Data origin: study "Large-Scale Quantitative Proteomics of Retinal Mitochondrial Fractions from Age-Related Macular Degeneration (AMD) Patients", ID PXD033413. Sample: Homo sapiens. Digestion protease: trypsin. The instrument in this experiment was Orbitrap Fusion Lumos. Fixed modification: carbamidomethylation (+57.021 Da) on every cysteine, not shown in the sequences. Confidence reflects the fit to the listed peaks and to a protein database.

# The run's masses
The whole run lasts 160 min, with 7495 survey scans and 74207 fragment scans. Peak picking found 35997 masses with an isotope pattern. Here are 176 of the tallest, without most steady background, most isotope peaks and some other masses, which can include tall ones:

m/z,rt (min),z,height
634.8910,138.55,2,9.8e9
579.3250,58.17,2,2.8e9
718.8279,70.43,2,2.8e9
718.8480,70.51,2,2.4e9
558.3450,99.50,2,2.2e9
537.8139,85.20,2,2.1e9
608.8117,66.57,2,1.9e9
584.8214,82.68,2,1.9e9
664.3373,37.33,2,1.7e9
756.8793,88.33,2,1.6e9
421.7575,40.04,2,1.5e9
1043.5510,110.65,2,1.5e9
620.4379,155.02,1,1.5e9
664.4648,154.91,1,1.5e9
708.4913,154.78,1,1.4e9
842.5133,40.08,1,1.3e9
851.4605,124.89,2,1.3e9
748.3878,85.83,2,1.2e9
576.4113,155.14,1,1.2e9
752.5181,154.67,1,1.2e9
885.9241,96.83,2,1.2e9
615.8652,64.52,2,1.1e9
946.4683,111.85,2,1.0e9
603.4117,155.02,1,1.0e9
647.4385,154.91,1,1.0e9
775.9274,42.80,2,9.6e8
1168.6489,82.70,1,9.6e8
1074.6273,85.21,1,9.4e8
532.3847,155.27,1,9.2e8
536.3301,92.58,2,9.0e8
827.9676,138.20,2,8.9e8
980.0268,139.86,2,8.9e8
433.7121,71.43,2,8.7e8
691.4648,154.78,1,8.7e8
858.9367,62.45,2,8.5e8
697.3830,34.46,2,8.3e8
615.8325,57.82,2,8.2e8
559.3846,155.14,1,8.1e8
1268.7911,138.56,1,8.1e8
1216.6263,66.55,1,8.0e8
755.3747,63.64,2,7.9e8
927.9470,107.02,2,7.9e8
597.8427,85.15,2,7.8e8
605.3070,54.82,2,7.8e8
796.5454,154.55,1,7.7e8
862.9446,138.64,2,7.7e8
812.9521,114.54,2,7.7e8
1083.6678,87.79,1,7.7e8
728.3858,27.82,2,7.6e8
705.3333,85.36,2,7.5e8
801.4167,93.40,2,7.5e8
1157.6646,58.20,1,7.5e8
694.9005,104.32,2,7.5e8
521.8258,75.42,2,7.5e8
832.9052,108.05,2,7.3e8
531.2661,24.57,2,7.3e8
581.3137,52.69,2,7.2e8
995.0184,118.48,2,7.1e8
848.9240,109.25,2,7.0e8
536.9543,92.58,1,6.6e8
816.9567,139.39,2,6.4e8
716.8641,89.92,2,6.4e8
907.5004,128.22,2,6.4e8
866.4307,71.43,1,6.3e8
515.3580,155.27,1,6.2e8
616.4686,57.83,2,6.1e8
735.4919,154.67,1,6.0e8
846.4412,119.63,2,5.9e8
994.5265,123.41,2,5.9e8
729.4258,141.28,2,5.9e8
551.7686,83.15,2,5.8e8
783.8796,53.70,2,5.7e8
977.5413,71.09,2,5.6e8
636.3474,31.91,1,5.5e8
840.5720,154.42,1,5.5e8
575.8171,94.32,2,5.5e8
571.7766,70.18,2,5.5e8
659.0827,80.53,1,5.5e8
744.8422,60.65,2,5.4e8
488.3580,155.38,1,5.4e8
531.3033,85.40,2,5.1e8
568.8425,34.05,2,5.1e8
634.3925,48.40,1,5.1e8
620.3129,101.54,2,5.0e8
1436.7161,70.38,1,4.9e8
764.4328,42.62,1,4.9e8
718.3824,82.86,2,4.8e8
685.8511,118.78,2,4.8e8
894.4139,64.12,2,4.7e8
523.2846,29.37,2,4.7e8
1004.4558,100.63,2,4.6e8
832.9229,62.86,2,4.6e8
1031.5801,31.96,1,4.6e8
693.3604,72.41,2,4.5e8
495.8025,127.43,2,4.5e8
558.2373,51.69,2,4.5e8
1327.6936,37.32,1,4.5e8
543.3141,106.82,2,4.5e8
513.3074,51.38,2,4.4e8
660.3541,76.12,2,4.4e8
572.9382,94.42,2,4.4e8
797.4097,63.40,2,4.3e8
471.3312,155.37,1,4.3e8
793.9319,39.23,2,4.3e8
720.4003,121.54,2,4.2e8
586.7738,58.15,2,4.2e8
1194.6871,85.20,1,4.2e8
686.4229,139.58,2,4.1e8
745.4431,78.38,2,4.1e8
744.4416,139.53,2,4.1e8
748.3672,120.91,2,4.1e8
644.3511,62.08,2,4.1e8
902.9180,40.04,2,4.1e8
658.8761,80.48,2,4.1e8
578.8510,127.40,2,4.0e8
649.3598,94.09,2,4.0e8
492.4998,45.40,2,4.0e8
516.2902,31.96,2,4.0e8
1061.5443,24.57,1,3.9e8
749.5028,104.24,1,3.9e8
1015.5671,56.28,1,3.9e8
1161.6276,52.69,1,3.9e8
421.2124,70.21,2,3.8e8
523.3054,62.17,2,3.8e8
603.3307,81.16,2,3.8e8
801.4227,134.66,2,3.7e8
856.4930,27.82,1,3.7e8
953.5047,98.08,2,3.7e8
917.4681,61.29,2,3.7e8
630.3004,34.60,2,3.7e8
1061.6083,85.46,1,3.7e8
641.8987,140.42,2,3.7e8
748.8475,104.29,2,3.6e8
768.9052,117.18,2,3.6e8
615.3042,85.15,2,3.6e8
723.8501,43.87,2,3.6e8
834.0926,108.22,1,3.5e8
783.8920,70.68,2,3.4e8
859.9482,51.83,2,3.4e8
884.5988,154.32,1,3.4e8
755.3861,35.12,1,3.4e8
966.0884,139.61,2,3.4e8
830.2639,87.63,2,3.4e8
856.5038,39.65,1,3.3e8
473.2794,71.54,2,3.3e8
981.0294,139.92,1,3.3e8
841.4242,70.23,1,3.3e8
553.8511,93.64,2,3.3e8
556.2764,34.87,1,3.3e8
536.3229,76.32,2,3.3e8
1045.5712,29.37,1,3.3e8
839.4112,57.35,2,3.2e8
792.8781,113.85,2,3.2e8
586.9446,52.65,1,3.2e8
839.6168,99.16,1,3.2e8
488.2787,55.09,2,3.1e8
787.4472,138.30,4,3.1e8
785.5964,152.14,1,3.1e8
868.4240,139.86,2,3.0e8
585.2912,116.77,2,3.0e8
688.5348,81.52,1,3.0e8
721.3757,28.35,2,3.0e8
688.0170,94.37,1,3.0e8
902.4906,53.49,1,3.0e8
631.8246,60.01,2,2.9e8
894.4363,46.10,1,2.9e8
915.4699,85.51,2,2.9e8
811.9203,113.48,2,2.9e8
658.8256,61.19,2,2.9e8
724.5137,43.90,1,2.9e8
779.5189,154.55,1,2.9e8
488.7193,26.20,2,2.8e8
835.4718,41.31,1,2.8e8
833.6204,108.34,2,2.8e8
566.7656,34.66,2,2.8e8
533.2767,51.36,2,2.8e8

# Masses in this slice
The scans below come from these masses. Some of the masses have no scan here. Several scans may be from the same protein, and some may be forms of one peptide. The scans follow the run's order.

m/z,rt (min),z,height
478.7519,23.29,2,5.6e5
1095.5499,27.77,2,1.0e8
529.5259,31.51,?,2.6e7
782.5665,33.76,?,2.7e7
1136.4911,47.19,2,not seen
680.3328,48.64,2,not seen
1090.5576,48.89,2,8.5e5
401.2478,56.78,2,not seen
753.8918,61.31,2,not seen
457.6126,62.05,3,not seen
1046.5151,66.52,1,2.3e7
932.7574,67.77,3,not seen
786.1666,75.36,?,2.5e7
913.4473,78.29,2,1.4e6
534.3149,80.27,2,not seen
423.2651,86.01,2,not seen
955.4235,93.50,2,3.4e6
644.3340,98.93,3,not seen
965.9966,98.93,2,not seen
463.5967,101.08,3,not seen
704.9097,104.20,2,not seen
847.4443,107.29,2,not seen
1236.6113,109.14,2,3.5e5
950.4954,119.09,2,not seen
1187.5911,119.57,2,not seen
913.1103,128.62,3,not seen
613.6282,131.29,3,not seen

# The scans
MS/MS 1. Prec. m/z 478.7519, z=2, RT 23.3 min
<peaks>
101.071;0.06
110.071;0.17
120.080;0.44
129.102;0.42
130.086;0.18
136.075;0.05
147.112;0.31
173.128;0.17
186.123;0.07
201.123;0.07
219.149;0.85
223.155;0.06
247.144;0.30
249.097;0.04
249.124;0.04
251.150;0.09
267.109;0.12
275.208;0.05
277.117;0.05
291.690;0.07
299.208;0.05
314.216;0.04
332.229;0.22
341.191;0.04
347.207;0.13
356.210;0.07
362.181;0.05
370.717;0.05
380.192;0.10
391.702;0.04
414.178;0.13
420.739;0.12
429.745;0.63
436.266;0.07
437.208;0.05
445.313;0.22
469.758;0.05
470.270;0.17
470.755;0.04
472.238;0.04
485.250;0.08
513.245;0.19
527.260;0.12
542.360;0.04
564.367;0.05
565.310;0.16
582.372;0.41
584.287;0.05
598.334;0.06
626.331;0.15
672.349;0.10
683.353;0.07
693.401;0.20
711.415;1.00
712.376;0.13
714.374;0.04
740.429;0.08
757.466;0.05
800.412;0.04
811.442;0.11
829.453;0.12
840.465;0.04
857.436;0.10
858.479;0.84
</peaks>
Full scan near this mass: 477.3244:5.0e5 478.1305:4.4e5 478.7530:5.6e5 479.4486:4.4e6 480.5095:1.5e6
Proposed peptide: VGQSIMHGK
Certainty: 90%
Interpreted peaks:
  129.102 a2
  147.112 y1
  130.086 y1-NH3
  110.071 Imm-H
  672.349 y6
  857.436 y8
  186.123 y2-H2O
  101.071 Imm-Q
  472.238 y4
  341.191 y3
  800.412 y7
  391.702 y7-H2O^2
Likely co-fragmented peptide: VFEHIGKK, 2+, precursor 479.28. Ions: b2 247.144, y2 275.208, y3 332.229, y4 445.313, b4 513.245, y5 582.372, b5 626.331, b6 683.353, y6 711.415, b7 811.442, y7 858.479

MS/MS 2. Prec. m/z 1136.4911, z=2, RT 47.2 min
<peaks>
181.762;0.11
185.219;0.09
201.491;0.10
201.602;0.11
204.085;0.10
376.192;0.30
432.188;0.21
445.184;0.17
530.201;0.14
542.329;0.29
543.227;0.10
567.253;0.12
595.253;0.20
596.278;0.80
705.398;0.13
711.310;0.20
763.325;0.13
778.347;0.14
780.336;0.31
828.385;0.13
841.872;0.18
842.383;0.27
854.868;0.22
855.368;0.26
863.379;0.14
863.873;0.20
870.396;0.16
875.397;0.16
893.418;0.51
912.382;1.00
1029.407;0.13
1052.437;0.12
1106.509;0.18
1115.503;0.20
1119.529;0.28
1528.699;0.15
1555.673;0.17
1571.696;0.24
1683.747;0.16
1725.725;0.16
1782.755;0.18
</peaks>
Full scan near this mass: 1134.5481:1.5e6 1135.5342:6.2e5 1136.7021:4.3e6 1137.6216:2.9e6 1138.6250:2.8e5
Proposed peptide: none found

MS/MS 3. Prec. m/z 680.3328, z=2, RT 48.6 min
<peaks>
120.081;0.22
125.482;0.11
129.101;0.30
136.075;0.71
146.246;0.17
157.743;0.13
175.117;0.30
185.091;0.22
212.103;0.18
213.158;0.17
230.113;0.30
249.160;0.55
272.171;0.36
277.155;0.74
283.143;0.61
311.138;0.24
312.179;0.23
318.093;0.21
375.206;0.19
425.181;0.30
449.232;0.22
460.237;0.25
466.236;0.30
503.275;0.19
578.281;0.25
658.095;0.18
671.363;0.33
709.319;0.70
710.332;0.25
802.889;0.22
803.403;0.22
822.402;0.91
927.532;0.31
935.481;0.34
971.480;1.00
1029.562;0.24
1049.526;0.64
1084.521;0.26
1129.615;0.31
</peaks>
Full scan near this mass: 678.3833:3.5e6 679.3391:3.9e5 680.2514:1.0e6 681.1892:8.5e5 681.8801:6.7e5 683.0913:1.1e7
Proposed peptide: YFNLLMEHHR
Certainty: 99%
Interpreted peaks:
  822.402 y6
  136.075 Imm-Y
  709.319 y5
  1049.526 y8
  283.143 a2
  935.481 y7
  175.117 y1
  425.181 b3
  578.281 y4
  311.138 b2
  312.179 y2
  120.081 Imm-F
  449.232 y3

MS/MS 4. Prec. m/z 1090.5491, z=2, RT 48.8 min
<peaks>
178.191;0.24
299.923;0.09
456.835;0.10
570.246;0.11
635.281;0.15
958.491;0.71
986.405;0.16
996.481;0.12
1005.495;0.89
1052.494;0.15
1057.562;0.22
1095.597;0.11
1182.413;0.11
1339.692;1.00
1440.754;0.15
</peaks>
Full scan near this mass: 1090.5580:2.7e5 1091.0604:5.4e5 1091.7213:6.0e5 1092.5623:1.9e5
Proposed peptide: VAPGPSSGSTPGQVPGSSALSSPR
Certainty: 60%
Interpreted peaks:
  1339.692 y14
  1005.495 y22^2
  958.491 y10
  1057.562 y11
  996.481 y22-H2O^2

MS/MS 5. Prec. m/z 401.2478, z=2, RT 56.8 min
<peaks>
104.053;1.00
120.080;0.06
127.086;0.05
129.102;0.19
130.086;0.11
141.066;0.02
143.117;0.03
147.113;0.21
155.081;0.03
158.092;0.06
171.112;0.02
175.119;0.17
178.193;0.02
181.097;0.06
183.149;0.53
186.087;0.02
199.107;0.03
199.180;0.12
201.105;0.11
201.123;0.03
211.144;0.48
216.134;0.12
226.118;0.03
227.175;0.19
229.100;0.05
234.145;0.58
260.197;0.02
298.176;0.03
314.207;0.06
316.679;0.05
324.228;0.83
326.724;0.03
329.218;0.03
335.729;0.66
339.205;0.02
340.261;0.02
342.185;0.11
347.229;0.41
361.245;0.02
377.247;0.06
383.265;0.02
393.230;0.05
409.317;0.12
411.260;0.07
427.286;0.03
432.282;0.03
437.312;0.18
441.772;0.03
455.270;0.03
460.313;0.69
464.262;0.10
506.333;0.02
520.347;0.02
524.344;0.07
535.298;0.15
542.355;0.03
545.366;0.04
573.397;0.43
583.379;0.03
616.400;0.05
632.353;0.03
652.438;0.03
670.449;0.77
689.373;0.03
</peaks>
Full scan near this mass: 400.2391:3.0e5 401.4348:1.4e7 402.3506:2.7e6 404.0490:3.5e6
Proposed peptide: MPILISK
Certainty: 99%
Interpreted peaks:
  104.053 Imm-M
  324.228 internal-PIL
  670.449 y6
  460.313 y4
  335.729 y6^2
  234.145 y2
  183.149 internal-PI-CO
  211.144 internal-PI
  573.397 y5
  347.229 y3
  147.113 y1
  129.102 y1-H2O
  227.175 internal-IL
  437.312 internal-PILI
  199.180 internal-IL-CO
  216.134 y2-H2O
  130.086 y1-NH3
  201.105 a2
  342.185 b3
  524.344 internal-PILIS
  314.207 internal-LIS
  229.100 b2
  455.270 b4
  329.218 y3-H2O
  652.438 y6-H2O
  326.724 y6-H2O^2
  201.123 internal-IS
  340.261 internal-ILI

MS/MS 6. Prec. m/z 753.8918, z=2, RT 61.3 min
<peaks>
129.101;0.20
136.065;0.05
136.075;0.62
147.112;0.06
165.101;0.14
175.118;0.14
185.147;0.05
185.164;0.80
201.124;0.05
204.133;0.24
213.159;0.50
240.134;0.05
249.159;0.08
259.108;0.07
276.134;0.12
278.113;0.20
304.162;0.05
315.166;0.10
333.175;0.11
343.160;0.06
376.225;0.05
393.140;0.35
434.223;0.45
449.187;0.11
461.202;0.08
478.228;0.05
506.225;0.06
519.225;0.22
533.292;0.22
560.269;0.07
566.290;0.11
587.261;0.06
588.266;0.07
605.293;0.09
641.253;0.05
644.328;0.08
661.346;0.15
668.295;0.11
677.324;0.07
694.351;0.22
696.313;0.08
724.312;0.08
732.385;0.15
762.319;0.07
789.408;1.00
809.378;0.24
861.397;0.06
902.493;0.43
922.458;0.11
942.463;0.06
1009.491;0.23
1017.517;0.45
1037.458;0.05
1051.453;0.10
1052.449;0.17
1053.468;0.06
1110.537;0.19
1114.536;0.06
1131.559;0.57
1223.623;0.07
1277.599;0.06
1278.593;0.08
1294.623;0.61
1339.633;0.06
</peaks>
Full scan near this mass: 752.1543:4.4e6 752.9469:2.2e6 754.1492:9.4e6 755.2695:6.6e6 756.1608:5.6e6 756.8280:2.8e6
Proposed peptide: VLYNDLGAQVTEGK
Certainty: 99%
Interpreted peaks:
  789.408 y8
  185.164 a2
  136.075 Imm-Y
  1294.623 y12
  1131.559 y11
  213.159 b2
  1017.517 y10
  434.223 y4
  902.493 y9
  393.140 internal-YND
  204.133 y2
  533.292 y5
  278.113 internal-YN
  129.101 y1-H2O
  732.385 y7
  661.346 y6
  333.175 y3
  566.290 y11^2
  315.166 y3-H2O
  605.293 b5
  644.328 y6-NH3
  1278.593 y12-NH3 isotope
  588.266 b5-NH3
  506.225 internal-LYND
  1114.536 y11-NH3
  1277.599 y12-NH3
  343.160 internal-NDL
  147.112 y1
  376.225 b3
  201.124 internal-VT

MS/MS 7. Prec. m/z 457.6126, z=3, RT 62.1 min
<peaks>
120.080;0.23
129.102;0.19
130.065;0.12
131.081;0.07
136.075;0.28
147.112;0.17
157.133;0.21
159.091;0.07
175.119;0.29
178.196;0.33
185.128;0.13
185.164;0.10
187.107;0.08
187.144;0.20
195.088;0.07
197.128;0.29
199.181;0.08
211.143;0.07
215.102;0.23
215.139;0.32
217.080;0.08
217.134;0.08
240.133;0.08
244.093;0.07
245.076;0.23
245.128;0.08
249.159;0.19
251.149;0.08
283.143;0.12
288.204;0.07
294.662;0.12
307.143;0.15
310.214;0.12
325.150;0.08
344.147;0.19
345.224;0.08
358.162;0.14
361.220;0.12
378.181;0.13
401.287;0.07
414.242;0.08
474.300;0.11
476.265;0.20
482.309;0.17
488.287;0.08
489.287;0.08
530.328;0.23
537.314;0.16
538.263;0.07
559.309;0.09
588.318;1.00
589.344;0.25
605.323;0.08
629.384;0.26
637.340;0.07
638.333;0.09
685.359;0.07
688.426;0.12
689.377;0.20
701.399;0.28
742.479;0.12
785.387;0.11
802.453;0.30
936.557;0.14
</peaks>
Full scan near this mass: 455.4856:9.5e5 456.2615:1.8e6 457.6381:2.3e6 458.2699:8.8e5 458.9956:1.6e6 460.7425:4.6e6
Proposed peptide: ALLHGHIVELLR
Certainty: 90%
Interpreted peaks:
  175.119 y1
  530.328 y4
  157.133 a2
  537.314 y9^2
  936.557 y8
  185.128 b2
  742.479 y6
  401.287 y3
  288.204 y2

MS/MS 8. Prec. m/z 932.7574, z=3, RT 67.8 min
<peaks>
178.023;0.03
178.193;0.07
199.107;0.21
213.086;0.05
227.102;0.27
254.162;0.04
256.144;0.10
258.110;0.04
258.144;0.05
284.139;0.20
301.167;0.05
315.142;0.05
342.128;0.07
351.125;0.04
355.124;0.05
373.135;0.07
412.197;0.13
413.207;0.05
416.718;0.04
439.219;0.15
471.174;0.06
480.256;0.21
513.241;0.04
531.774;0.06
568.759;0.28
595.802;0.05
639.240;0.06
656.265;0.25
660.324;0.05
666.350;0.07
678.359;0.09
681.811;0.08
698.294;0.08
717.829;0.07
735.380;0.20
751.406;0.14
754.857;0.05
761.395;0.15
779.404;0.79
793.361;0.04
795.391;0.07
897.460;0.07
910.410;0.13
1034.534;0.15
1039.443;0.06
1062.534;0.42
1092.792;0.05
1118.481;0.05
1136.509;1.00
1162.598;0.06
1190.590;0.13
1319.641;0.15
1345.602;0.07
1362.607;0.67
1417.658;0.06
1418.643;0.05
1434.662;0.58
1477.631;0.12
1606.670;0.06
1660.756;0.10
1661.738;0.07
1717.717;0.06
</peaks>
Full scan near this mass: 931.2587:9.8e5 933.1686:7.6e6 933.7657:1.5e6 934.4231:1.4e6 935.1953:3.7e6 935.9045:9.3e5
Proposed peptide: RPPEPTTPWQEDPEPEDENLYEK
Certainty: 99%
Interpreted peaks:
  1136.509 y9
  779.404 b7
  1362.607 y11
  1434.662 b12
  1062.534 b9
  568.759 y9^2
  227.102 internal-PE
  656.265 internal-PWQED
  480.256 b4
  199.107 internal-PT
  284.139 internal-PW
  761.395 b7-H2O
  1319.641 b11
  439.219 y3
  751.406 a7
  1190.590 b10
  910.410 y7
  412.197 internal-PWQ
  1477.631 y12
  1660.756 b14
  256.144 internal-PW-CO
  678.359 b6
  681.811 y11^2
  698.294 internal-PEDENL
  373.135 internal-QED
  795.391 y6
  666.350 y5
  717.829 b12^2
  342.128 internal-EDP
  1345.602 y11-NH3
  531.774 b9^2
  1039.443 y8
  471.174 internal-EDPE
  1717.717 y14-NH3
  1606.670 y13
  1417.658 b12-NH3
  1162.598 a10
  355.124 internal-QED-H2O
  595.802 b10^2
  213.086 internal-DP
  258.144 y2-H2O
  660.324 b11^2
  254.162 b2
  258.110 internal-QE

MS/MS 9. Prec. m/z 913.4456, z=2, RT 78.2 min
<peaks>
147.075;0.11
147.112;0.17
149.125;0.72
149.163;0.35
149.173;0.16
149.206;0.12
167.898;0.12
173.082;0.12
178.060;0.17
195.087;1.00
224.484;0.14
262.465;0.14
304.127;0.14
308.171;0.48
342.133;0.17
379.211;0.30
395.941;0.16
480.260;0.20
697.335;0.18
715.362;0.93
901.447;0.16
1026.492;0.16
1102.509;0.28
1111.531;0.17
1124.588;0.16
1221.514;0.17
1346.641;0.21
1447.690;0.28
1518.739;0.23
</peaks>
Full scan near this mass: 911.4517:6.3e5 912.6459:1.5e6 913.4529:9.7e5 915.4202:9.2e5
Proposed peptide: GHLATMLNSWPEDNIK
Certainty: 99%
Interpreted peaks:
  195.087 b2
  715.362 y6
  308.171 b3
  379.211 b4
  1102.509 y9
  1447.690 y12
  1518.739 y13
  1346.641 y11
  480.260 b5
  1111.531 b10
  342.133 internal-PED
  147.112 y1
  901.447 y7

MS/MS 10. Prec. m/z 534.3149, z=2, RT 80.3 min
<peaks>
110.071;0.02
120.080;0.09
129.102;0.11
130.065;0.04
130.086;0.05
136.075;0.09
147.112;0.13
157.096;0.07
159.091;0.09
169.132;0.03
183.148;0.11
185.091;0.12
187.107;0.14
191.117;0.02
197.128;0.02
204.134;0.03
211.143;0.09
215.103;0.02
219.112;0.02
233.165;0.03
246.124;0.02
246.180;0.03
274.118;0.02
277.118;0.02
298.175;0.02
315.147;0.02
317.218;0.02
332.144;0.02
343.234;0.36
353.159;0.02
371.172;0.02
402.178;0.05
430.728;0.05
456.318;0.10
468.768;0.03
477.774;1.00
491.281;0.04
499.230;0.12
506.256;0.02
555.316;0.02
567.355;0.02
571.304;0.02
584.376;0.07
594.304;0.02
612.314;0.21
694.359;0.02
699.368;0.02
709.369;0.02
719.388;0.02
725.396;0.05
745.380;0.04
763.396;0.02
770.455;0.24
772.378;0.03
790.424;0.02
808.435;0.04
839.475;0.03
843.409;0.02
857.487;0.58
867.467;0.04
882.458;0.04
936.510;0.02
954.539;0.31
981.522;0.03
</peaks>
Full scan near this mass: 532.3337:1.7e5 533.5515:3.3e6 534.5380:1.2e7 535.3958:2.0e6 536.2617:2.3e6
Proposed peptide: IPSWQIPVK
Certainty: 99%
Interpreted peaks:
  477.774 y8^2
  857.487 y7
  343.234 y3
  954.539 y8
  770.455 y6
  612.314 b5
  147.112 y1
  185.091 internal-PS
  499.230 internal-PSWQ
  183.148 a2
  129.102 y1-H2O
  456.318 y4
  211.143 b2
  159.091 Imm-W
  584.376 y5
  157.096 internal-PS-CO
  130.086 y1-NH3
  402.178 internal-SWQ
  725.396 b6
  468.768 y8-H2O^2
  169.132 internal-PV-CO
  839.475 y7-H2O
  246.180 y2
  371.172 internal-PSW
  594.304 b5-H2O
  274.118 internal-SW
  567.355 y5-NH3
  298.175 b3
  353.159 internal-PSW-H2O
  197.128 internal-PV
  246.124 internal-SW-CO
  709.369 internal-PSWQIP
  315.147 internal-WQ
Likely co-fragmented peptide: DVYDKVDYLSSLGK, 3+, precursor 534.61. Ions: y2 204.134, b2 215.103, y3 317.218, y5 491.281, y8 882.458, y9 981.522

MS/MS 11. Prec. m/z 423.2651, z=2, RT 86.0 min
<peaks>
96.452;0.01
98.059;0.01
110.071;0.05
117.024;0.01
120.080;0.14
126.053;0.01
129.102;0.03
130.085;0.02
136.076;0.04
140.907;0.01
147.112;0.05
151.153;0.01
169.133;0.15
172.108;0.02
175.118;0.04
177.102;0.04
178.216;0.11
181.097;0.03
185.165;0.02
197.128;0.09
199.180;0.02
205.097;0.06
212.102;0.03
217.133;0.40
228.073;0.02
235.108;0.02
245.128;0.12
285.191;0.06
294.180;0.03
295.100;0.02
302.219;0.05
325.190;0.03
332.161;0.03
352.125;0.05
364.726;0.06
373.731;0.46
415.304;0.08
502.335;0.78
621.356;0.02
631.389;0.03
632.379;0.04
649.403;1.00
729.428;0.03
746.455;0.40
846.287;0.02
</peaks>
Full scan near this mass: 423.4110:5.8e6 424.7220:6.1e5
Proposed peptide: VPFLKNK
Certainty: 95%
Interpreted peaks:
  649.403 y5
  502.335 y4
  373.731 y6^2
  217.133 internal-PF-CO
  746.455 y6
  169.133 a2
  120.080 Imm-F
  245.128 internal-PF
  197.128 b2
  147.112 y1
  632.379 y5-NH3
  129.102 y1-H2O
  729.428 y6-NH3
  130.085 y1-NH3

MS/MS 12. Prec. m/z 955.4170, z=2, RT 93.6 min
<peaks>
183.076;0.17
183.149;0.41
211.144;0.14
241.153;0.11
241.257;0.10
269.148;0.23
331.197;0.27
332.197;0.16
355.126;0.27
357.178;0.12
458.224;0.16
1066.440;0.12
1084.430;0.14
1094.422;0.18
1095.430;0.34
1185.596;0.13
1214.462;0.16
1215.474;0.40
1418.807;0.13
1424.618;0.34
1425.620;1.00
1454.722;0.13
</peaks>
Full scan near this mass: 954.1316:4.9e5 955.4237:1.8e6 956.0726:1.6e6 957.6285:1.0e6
Proposed peptide: EANGLPIMESN(deam)CFDPSK
Certainty: 55%
Alternatives: EAN(deam)GLPIMESNCFDPSK (30%)
Interpreted peaks, taking the likeliest candidate:
  1425.620 y12
  183.149 internal-LP-CO
  1215.474 y10
  355.126 b4-NH3
  331.197 y3
  183.076 b2-H2O
  211.144 internal-LP
  1084.430 y9

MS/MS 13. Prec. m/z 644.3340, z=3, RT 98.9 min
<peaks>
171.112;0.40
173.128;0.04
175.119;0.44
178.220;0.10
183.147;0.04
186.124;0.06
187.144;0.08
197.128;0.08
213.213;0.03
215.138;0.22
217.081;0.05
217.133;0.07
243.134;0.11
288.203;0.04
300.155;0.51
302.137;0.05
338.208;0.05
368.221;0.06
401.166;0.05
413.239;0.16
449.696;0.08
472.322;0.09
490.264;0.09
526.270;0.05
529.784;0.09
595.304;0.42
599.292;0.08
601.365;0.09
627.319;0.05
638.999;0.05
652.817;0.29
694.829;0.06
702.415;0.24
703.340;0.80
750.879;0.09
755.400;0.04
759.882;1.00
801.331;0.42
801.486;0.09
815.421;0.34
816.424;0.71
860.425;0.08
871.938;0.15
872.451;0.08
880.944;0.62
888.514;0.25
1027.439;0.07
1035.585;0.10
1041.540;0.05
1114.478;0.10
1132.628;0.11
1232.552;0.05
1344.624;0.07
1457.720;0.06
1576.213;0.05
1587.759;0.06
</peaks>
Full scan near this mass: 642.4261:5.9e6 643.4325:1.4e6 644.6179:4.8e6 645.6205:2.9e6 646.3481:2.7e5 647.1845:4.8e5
Proposed peptide: GIEILTDMSRPVELSDR
Certainty: 99%
Interpreted peaks:
  759.882 y13^2
  703.340 y12^2
  816.424 y14^2
  880.944 y15^2
  300.155 b3
  175.119 y1
  595.304 y10^2
  171.112 b2
  815.421 y7
  652.817 y11^2
  215.138 internal-LT
  413.239 b4
  871.938 y15-H2O^2
  243.134 internal-IE
  529.784 y9^2
  750.879 y13-H2O^2
  490.264 y4
  197.128 internal-PV
  187.144 internal-LT-CO
  694.829 y12-NH3^2
  217.081 internal-TD
  1041.540 y9-NH3
Likely co-fragmented peptide: RPSANCDPFSVTEALIR, 3+, precursor 644.99. Ions: y2 288.203, y4 472.322, b5 526.270, y5 601.365, y6 702.415, b7 801.331, y7 801.486, y8 888.514, y9 1035.585, y10 1132.628

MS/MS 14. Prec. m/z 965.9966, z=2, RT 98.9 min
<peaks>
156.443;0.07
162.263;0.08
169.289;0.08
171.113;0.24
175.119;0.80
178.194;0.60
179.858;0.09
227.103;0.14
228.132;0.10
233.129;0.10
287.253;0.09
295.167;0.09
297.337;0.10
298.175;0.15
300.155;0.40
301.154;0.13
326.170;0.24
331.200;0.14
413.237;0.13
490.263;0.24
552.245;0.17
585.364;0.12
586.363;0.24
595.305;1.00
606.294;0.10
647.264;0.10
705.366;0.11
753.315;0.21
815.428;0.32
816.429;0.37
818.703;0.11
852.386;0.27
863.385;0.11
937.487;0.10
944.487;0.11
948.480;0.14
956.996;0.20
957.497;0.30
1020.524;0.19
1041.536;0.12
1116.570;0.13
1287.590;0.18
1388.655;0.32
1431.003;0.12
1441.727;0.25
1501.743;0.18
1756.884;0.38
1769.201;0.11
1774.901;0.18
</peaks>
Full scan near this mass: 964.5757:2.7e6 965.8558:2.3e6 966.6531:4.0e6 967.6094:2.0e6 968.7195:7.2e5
The same neutral mass as scan 13, at another charge and at about the same time. Shared peaks include scan 13's b2, b3, b4, y1, y4, y7, y10^2 and y14^2.
Proposed peptide: GIEILTDMSRPVELSDR
Certainty: 99%
Interpreted peaks:
  595.305 y10^2
  175.119 y1
  300.155 b3
  1756.884 b16
  816.429 y14^2
  1388.655 y12-NH3
  815.428 y7
  957.497 p-NH3^2
  1441.727 b13
  171.113 b2
  326.170 internal-PVE
  490.263 y4
  956.996 p-H2O^2
  1287.590 y11-NH3
  1501.743 y13-NH3
  1116.570 b10
  413.237 b4
  1041.536 y9-NH3
  937.487 y16^2

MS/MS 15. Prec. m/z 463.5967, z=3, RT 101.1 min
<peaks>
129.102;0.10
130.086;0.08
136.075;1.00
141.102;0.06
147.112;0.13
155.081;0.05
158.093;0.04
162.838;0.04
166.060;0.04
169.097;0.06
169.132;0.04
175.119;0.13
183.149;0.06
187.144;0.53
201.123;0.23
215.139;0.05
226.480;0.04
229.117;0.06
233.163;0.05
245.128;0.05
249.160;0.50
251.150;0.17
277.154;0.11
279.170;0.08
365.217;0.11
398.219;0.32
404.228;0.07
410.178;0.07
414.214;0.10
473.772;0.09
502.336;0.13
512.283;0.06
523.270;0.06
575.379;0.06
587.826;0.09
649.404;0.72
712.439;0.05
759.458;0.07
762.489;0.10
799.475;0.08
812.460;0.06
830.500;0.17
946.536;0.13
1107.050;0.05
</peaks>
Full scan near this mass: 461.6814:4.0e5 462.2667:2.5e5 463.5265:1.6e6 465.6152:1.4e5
Proposed peptide: TLDIFSHITTLK
Certainty: 99%
Interpreted peaks:
  187.144 a2
  946.536 y8
  147.112 y1
  129.102 y1-H2O
  587.826 y10^2
  473.772 y8^2
  130.086 y1-NH3
  799.475 y7
  575.379 y5
  215.139 b2
  712.439 y6

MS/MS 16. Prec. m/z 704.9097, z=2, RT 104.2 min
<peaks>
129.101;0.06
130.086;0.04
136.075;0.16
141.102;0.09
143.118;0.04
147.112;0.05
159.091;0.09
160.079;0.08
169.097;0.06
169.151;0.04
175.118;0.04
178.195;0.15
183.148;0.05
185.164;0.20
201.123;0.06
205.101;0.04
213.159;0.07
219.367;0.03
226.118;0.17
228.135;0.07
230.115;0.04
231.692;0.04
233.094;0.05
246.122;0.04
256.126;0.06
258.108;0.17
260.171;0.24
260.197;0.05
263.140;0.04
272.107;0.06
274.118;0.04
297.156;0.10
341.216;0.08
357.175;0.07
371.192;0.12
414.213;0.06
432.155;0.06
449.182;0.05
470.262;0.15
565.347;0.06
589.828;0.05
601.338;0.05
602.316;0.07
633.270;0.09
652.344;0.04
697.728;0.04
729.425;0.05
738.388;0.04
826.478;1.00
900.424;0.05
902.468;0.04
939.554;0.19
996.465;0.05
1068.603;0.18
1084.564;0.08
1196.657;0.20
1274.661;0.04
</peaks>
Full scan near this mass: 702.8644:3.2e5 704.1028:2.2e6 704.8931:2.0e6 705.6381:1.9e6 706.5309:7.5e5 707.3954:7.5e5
Proposed peptide: IVQELPQLLDAR(me)
Certainty: 65%
Alternatives: IVQELPQLLD(me)AR (10%)
Interpreted peaks, taking the likeliest candidate:
  826.478 y7
  260.171 y2
  185.164 a2
  1196.657 y10
  939.554 y8
  1068.603 y9
  258.108 internal-QE
  226.118 internal-PQ
  470.262 b4
  371.192 internal-QEL
  341.216 b3
  213.159 b2
  357.175 internal-VQE
  228.135 internal-VQ
  729.425 y6
  589.828 y10-H2O^2
  230.115 internal-QE-CO

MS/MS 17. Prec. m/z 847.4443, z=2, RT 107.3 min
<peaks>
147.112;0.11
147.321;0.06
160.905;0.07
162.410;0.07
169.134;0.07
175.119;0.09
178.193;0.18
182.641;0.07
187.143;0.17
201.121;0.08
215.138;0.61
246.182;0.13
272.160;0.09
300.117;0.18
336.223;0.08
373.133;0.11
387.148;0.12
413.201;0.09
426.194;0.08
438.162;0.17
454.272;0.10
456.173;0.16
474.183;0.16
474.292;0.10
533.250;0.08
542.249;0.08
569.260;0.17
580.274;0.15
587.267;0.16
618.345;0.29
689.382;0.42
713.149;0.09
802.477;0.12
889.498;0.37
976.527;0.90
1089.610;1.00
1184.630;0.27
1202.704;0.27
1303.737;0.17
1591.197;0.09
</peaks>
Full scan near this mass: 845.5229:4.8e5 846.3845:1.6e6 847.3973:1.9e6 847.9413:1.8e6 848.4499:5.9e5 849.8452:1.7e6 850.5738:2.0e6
Proposed peptide: SSSETILSSLAGSDIVK
Certainty: 99%
Interpreted peaks:
  1089.610 y11
  976.527 y10
  215.138 internal-TI
  689.382 y7
  889.498 y9
  618.345 y6
  1202.704 y12
  187.143 internal-TI-CO
  1303.737 y13
  587.267 b6-H2O
  474.183 b5-H2O
  246.182 y2
  802.477 y8
  373.133 b4-H2O
  147.112 y1
  474.292 y4
  272.160 internal-SLA

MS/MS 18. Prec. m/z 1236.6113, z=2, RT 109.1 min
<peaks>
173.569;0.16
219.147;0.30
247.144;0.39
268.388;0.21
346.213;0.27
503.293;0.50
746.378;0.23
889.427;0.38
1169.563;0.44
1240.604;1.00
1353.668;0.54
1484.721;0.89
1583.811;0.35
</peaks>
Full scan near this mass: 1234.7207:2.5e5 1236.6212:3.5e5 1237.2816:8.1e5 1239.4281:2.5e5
Proposed peptide: VFVLDEADVMIATQGHQDQSIR
Certainty: 90%
Interpreted peaks:
  1240.604 y11
  1484.721 y13
  1353.668 y12
  503.293 y4
  1169.563 y10
  247.144 b2
  889.427 b8
  1583.811 y14
  219.147 a2
  346.213 b3
  746.378 y6

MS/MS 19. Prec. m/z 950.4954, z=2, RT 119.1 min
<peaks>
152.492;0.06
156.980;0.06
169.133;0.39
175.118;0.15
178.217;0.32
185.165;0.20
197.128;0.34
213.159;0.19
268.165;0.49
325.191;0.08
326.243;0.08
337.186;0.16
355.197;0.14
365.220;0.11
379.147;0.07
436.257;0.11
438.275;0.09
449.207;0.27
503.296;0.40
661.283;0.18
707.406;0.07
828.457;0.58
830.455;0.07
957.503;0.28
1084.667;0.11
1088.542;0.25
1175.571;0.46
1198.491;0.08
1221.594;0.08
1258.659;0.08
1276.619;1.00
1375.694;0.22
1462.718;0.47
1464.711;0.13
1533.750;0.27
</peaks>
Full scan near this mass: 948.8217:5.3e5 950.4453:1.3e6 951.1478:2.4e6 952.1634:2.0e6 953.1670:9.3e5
Proposed peptide: GLPVASVTSMEPLDLSGAR
Certainty: 99%
Interpreted peaks:
  1276.619 y12
  828.457 y8
  268.165 b3
  1462.718 y14
  1175.571 y11
  503.296 y5
  169.133 internal-PV-CO
  197.128 internal-PV
  957.503 y9
  1533.750 y15
  1088.542 y10
  1375.694 y13
  175.118 y1
  355.197 internal-PVAS
  438.275 b5
  707.406 b8-H2O

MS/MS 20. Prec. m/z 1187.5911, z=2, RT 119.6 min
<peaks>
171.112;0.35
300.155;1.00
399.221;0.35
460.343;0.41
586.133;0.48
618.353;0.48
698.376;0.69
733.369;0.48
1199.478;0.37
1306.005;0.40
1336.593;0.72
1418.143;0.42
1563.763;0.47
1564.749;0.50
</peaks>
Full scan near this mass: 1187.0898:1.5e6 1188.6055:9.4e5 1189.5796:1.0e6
Proposed peptide: AVELLGDIVQNCSLEDSQIE(me)K
Certainty: 35%
Interpreted peaks:
  300.155 b3
  1336.593 y11
  698.376 b7
  618.353 y5
  733.369 y6
  1563.763 y13
  171.112 b2
  399.221 internal-LLGD

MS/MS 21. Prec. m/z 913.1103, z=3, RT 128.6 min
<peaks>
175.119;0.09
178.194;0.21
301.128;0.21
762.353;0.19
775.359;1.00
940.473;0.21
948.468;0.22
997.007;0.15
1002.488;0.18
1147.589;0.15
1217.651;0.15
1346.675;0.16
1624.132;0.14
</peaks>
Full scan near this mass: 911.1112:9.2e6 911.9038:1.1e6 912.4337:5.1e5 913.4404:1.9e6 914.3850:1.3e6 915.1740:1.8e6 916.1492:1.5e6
Proposed peptide: YHFSNLVSPTNLSQFNLPGPSMMR
Certainty: 90%
Interpreted peaks:
  775.359 y7
  948.468 b8
  301.128 b2
  762.353 b6
  1002.488 y9
  175.119 y1

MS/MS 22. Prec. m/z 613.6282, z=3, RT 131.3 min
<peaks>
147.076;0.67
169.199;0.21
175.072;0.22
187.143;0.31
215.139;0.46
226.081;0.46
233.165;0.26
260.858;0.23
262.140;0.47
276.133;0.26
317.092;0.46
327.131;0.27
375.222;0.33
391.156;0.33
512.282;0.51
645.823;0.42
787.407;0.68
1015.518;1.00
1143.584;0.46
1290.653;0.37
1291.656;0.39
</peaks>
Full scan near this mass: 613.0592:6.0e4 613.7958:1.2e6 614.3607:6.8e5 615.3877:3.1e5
Proposed peptide: SSCTLFQDIFQHLDK
Certainty: 99%
Interpreted peaks:
  1015.518 y8
  787.407 y6
  147.076 a2
  512.282 y4
  262.140 y2
  317.092 b3-H2O
  1143.584 y9
  215.139 internal-TL
  645.823 y10^2
  1291.656 y10 isotope
  1290.653 y10
  375.222 y3
  187.143 internal-TL-CO
  276.133 internal-FQ
  175.072 b2

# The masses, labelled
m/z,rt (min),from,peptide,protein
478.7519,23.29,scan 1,VGQSIMHGK,ADCY9
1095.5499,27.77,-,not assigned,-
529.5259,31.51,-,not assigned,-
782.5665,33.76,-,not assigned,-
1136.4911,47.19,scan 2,not assigned,-
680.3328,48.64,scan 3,YFNLLMEHHR,NAV3
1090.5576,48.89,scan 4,VAPGPSSGSTPGQVPGSSALSSPR (uncertain),"NAV1, if the peptide is right"
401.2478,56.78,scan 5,MPILISK,SNTB1 (or a close relative)
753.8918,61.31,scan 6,VLYNDLGAQVTEGK,UTRN
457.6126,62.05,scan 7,ALLHGHIVELLR,GPAM
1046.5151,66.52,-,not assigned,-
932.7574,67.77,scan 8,RPPEPTTPWQEDPEPEDENLYEK,NDUFB11
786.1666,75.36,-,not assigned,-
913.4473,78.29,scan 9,GHLATMLNSWPEDNIK,ME3
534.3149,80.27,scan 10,IPSWQIPVK,PEX14
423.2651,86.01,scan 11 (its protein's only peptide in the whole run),VPFLKNK,FANCD2 (rests on one peptide)
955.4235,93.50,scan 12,EANGLPIMESN(deam)CFDPSK (site uncertain),NDUFB11
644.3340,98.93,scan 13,GIEILTDMSRPVELSDR,CCT4
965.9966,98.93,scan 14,GIEILTDMSRPVELSDR,CCT4
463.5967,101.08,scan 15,TLDIFSHITTLK,PHLPP2
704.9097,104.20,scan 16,IVQELPQLLDAR(me) (uncertain),"NCEH1, if the peptide is right"
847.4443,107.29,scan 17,SSSETILSSLAGSDIVK,CDR2
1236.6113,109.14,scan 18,VFVLDEADVMIATQGHQDQSIR,DDX19A (or a close relative)
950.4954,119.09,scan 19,GLPVASVTSMEPLDLSGAR,GUCY2D
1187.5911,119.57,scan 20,AVELLGDIVQNCSLEDSQIE(me)K (only a guess),"UQCRC1, if the peptide is right"
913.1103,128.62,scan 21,YHFSNLVSPTNLSQFNLPGPSMMR,NAV3
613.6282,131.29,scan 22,SSCTLFQDIFQHLDK,MINPP1

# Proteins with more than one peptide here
- Scans 3 and 21: 2 peptides of Neuron navigator 3 (NAV3, Q8IVL0). These scans cover residues 1475-1498 and 2042-2051 of its 2385 residues.
- Scans 8 and 12: 2 peptides of NADH dehydrogenase [ubiquinone] 1 beta subcomplex subunit 11, mitochondrial (NDUFB11, Q9NX14). These scans cover residues 47-69 and 130-146 of its 153 residues.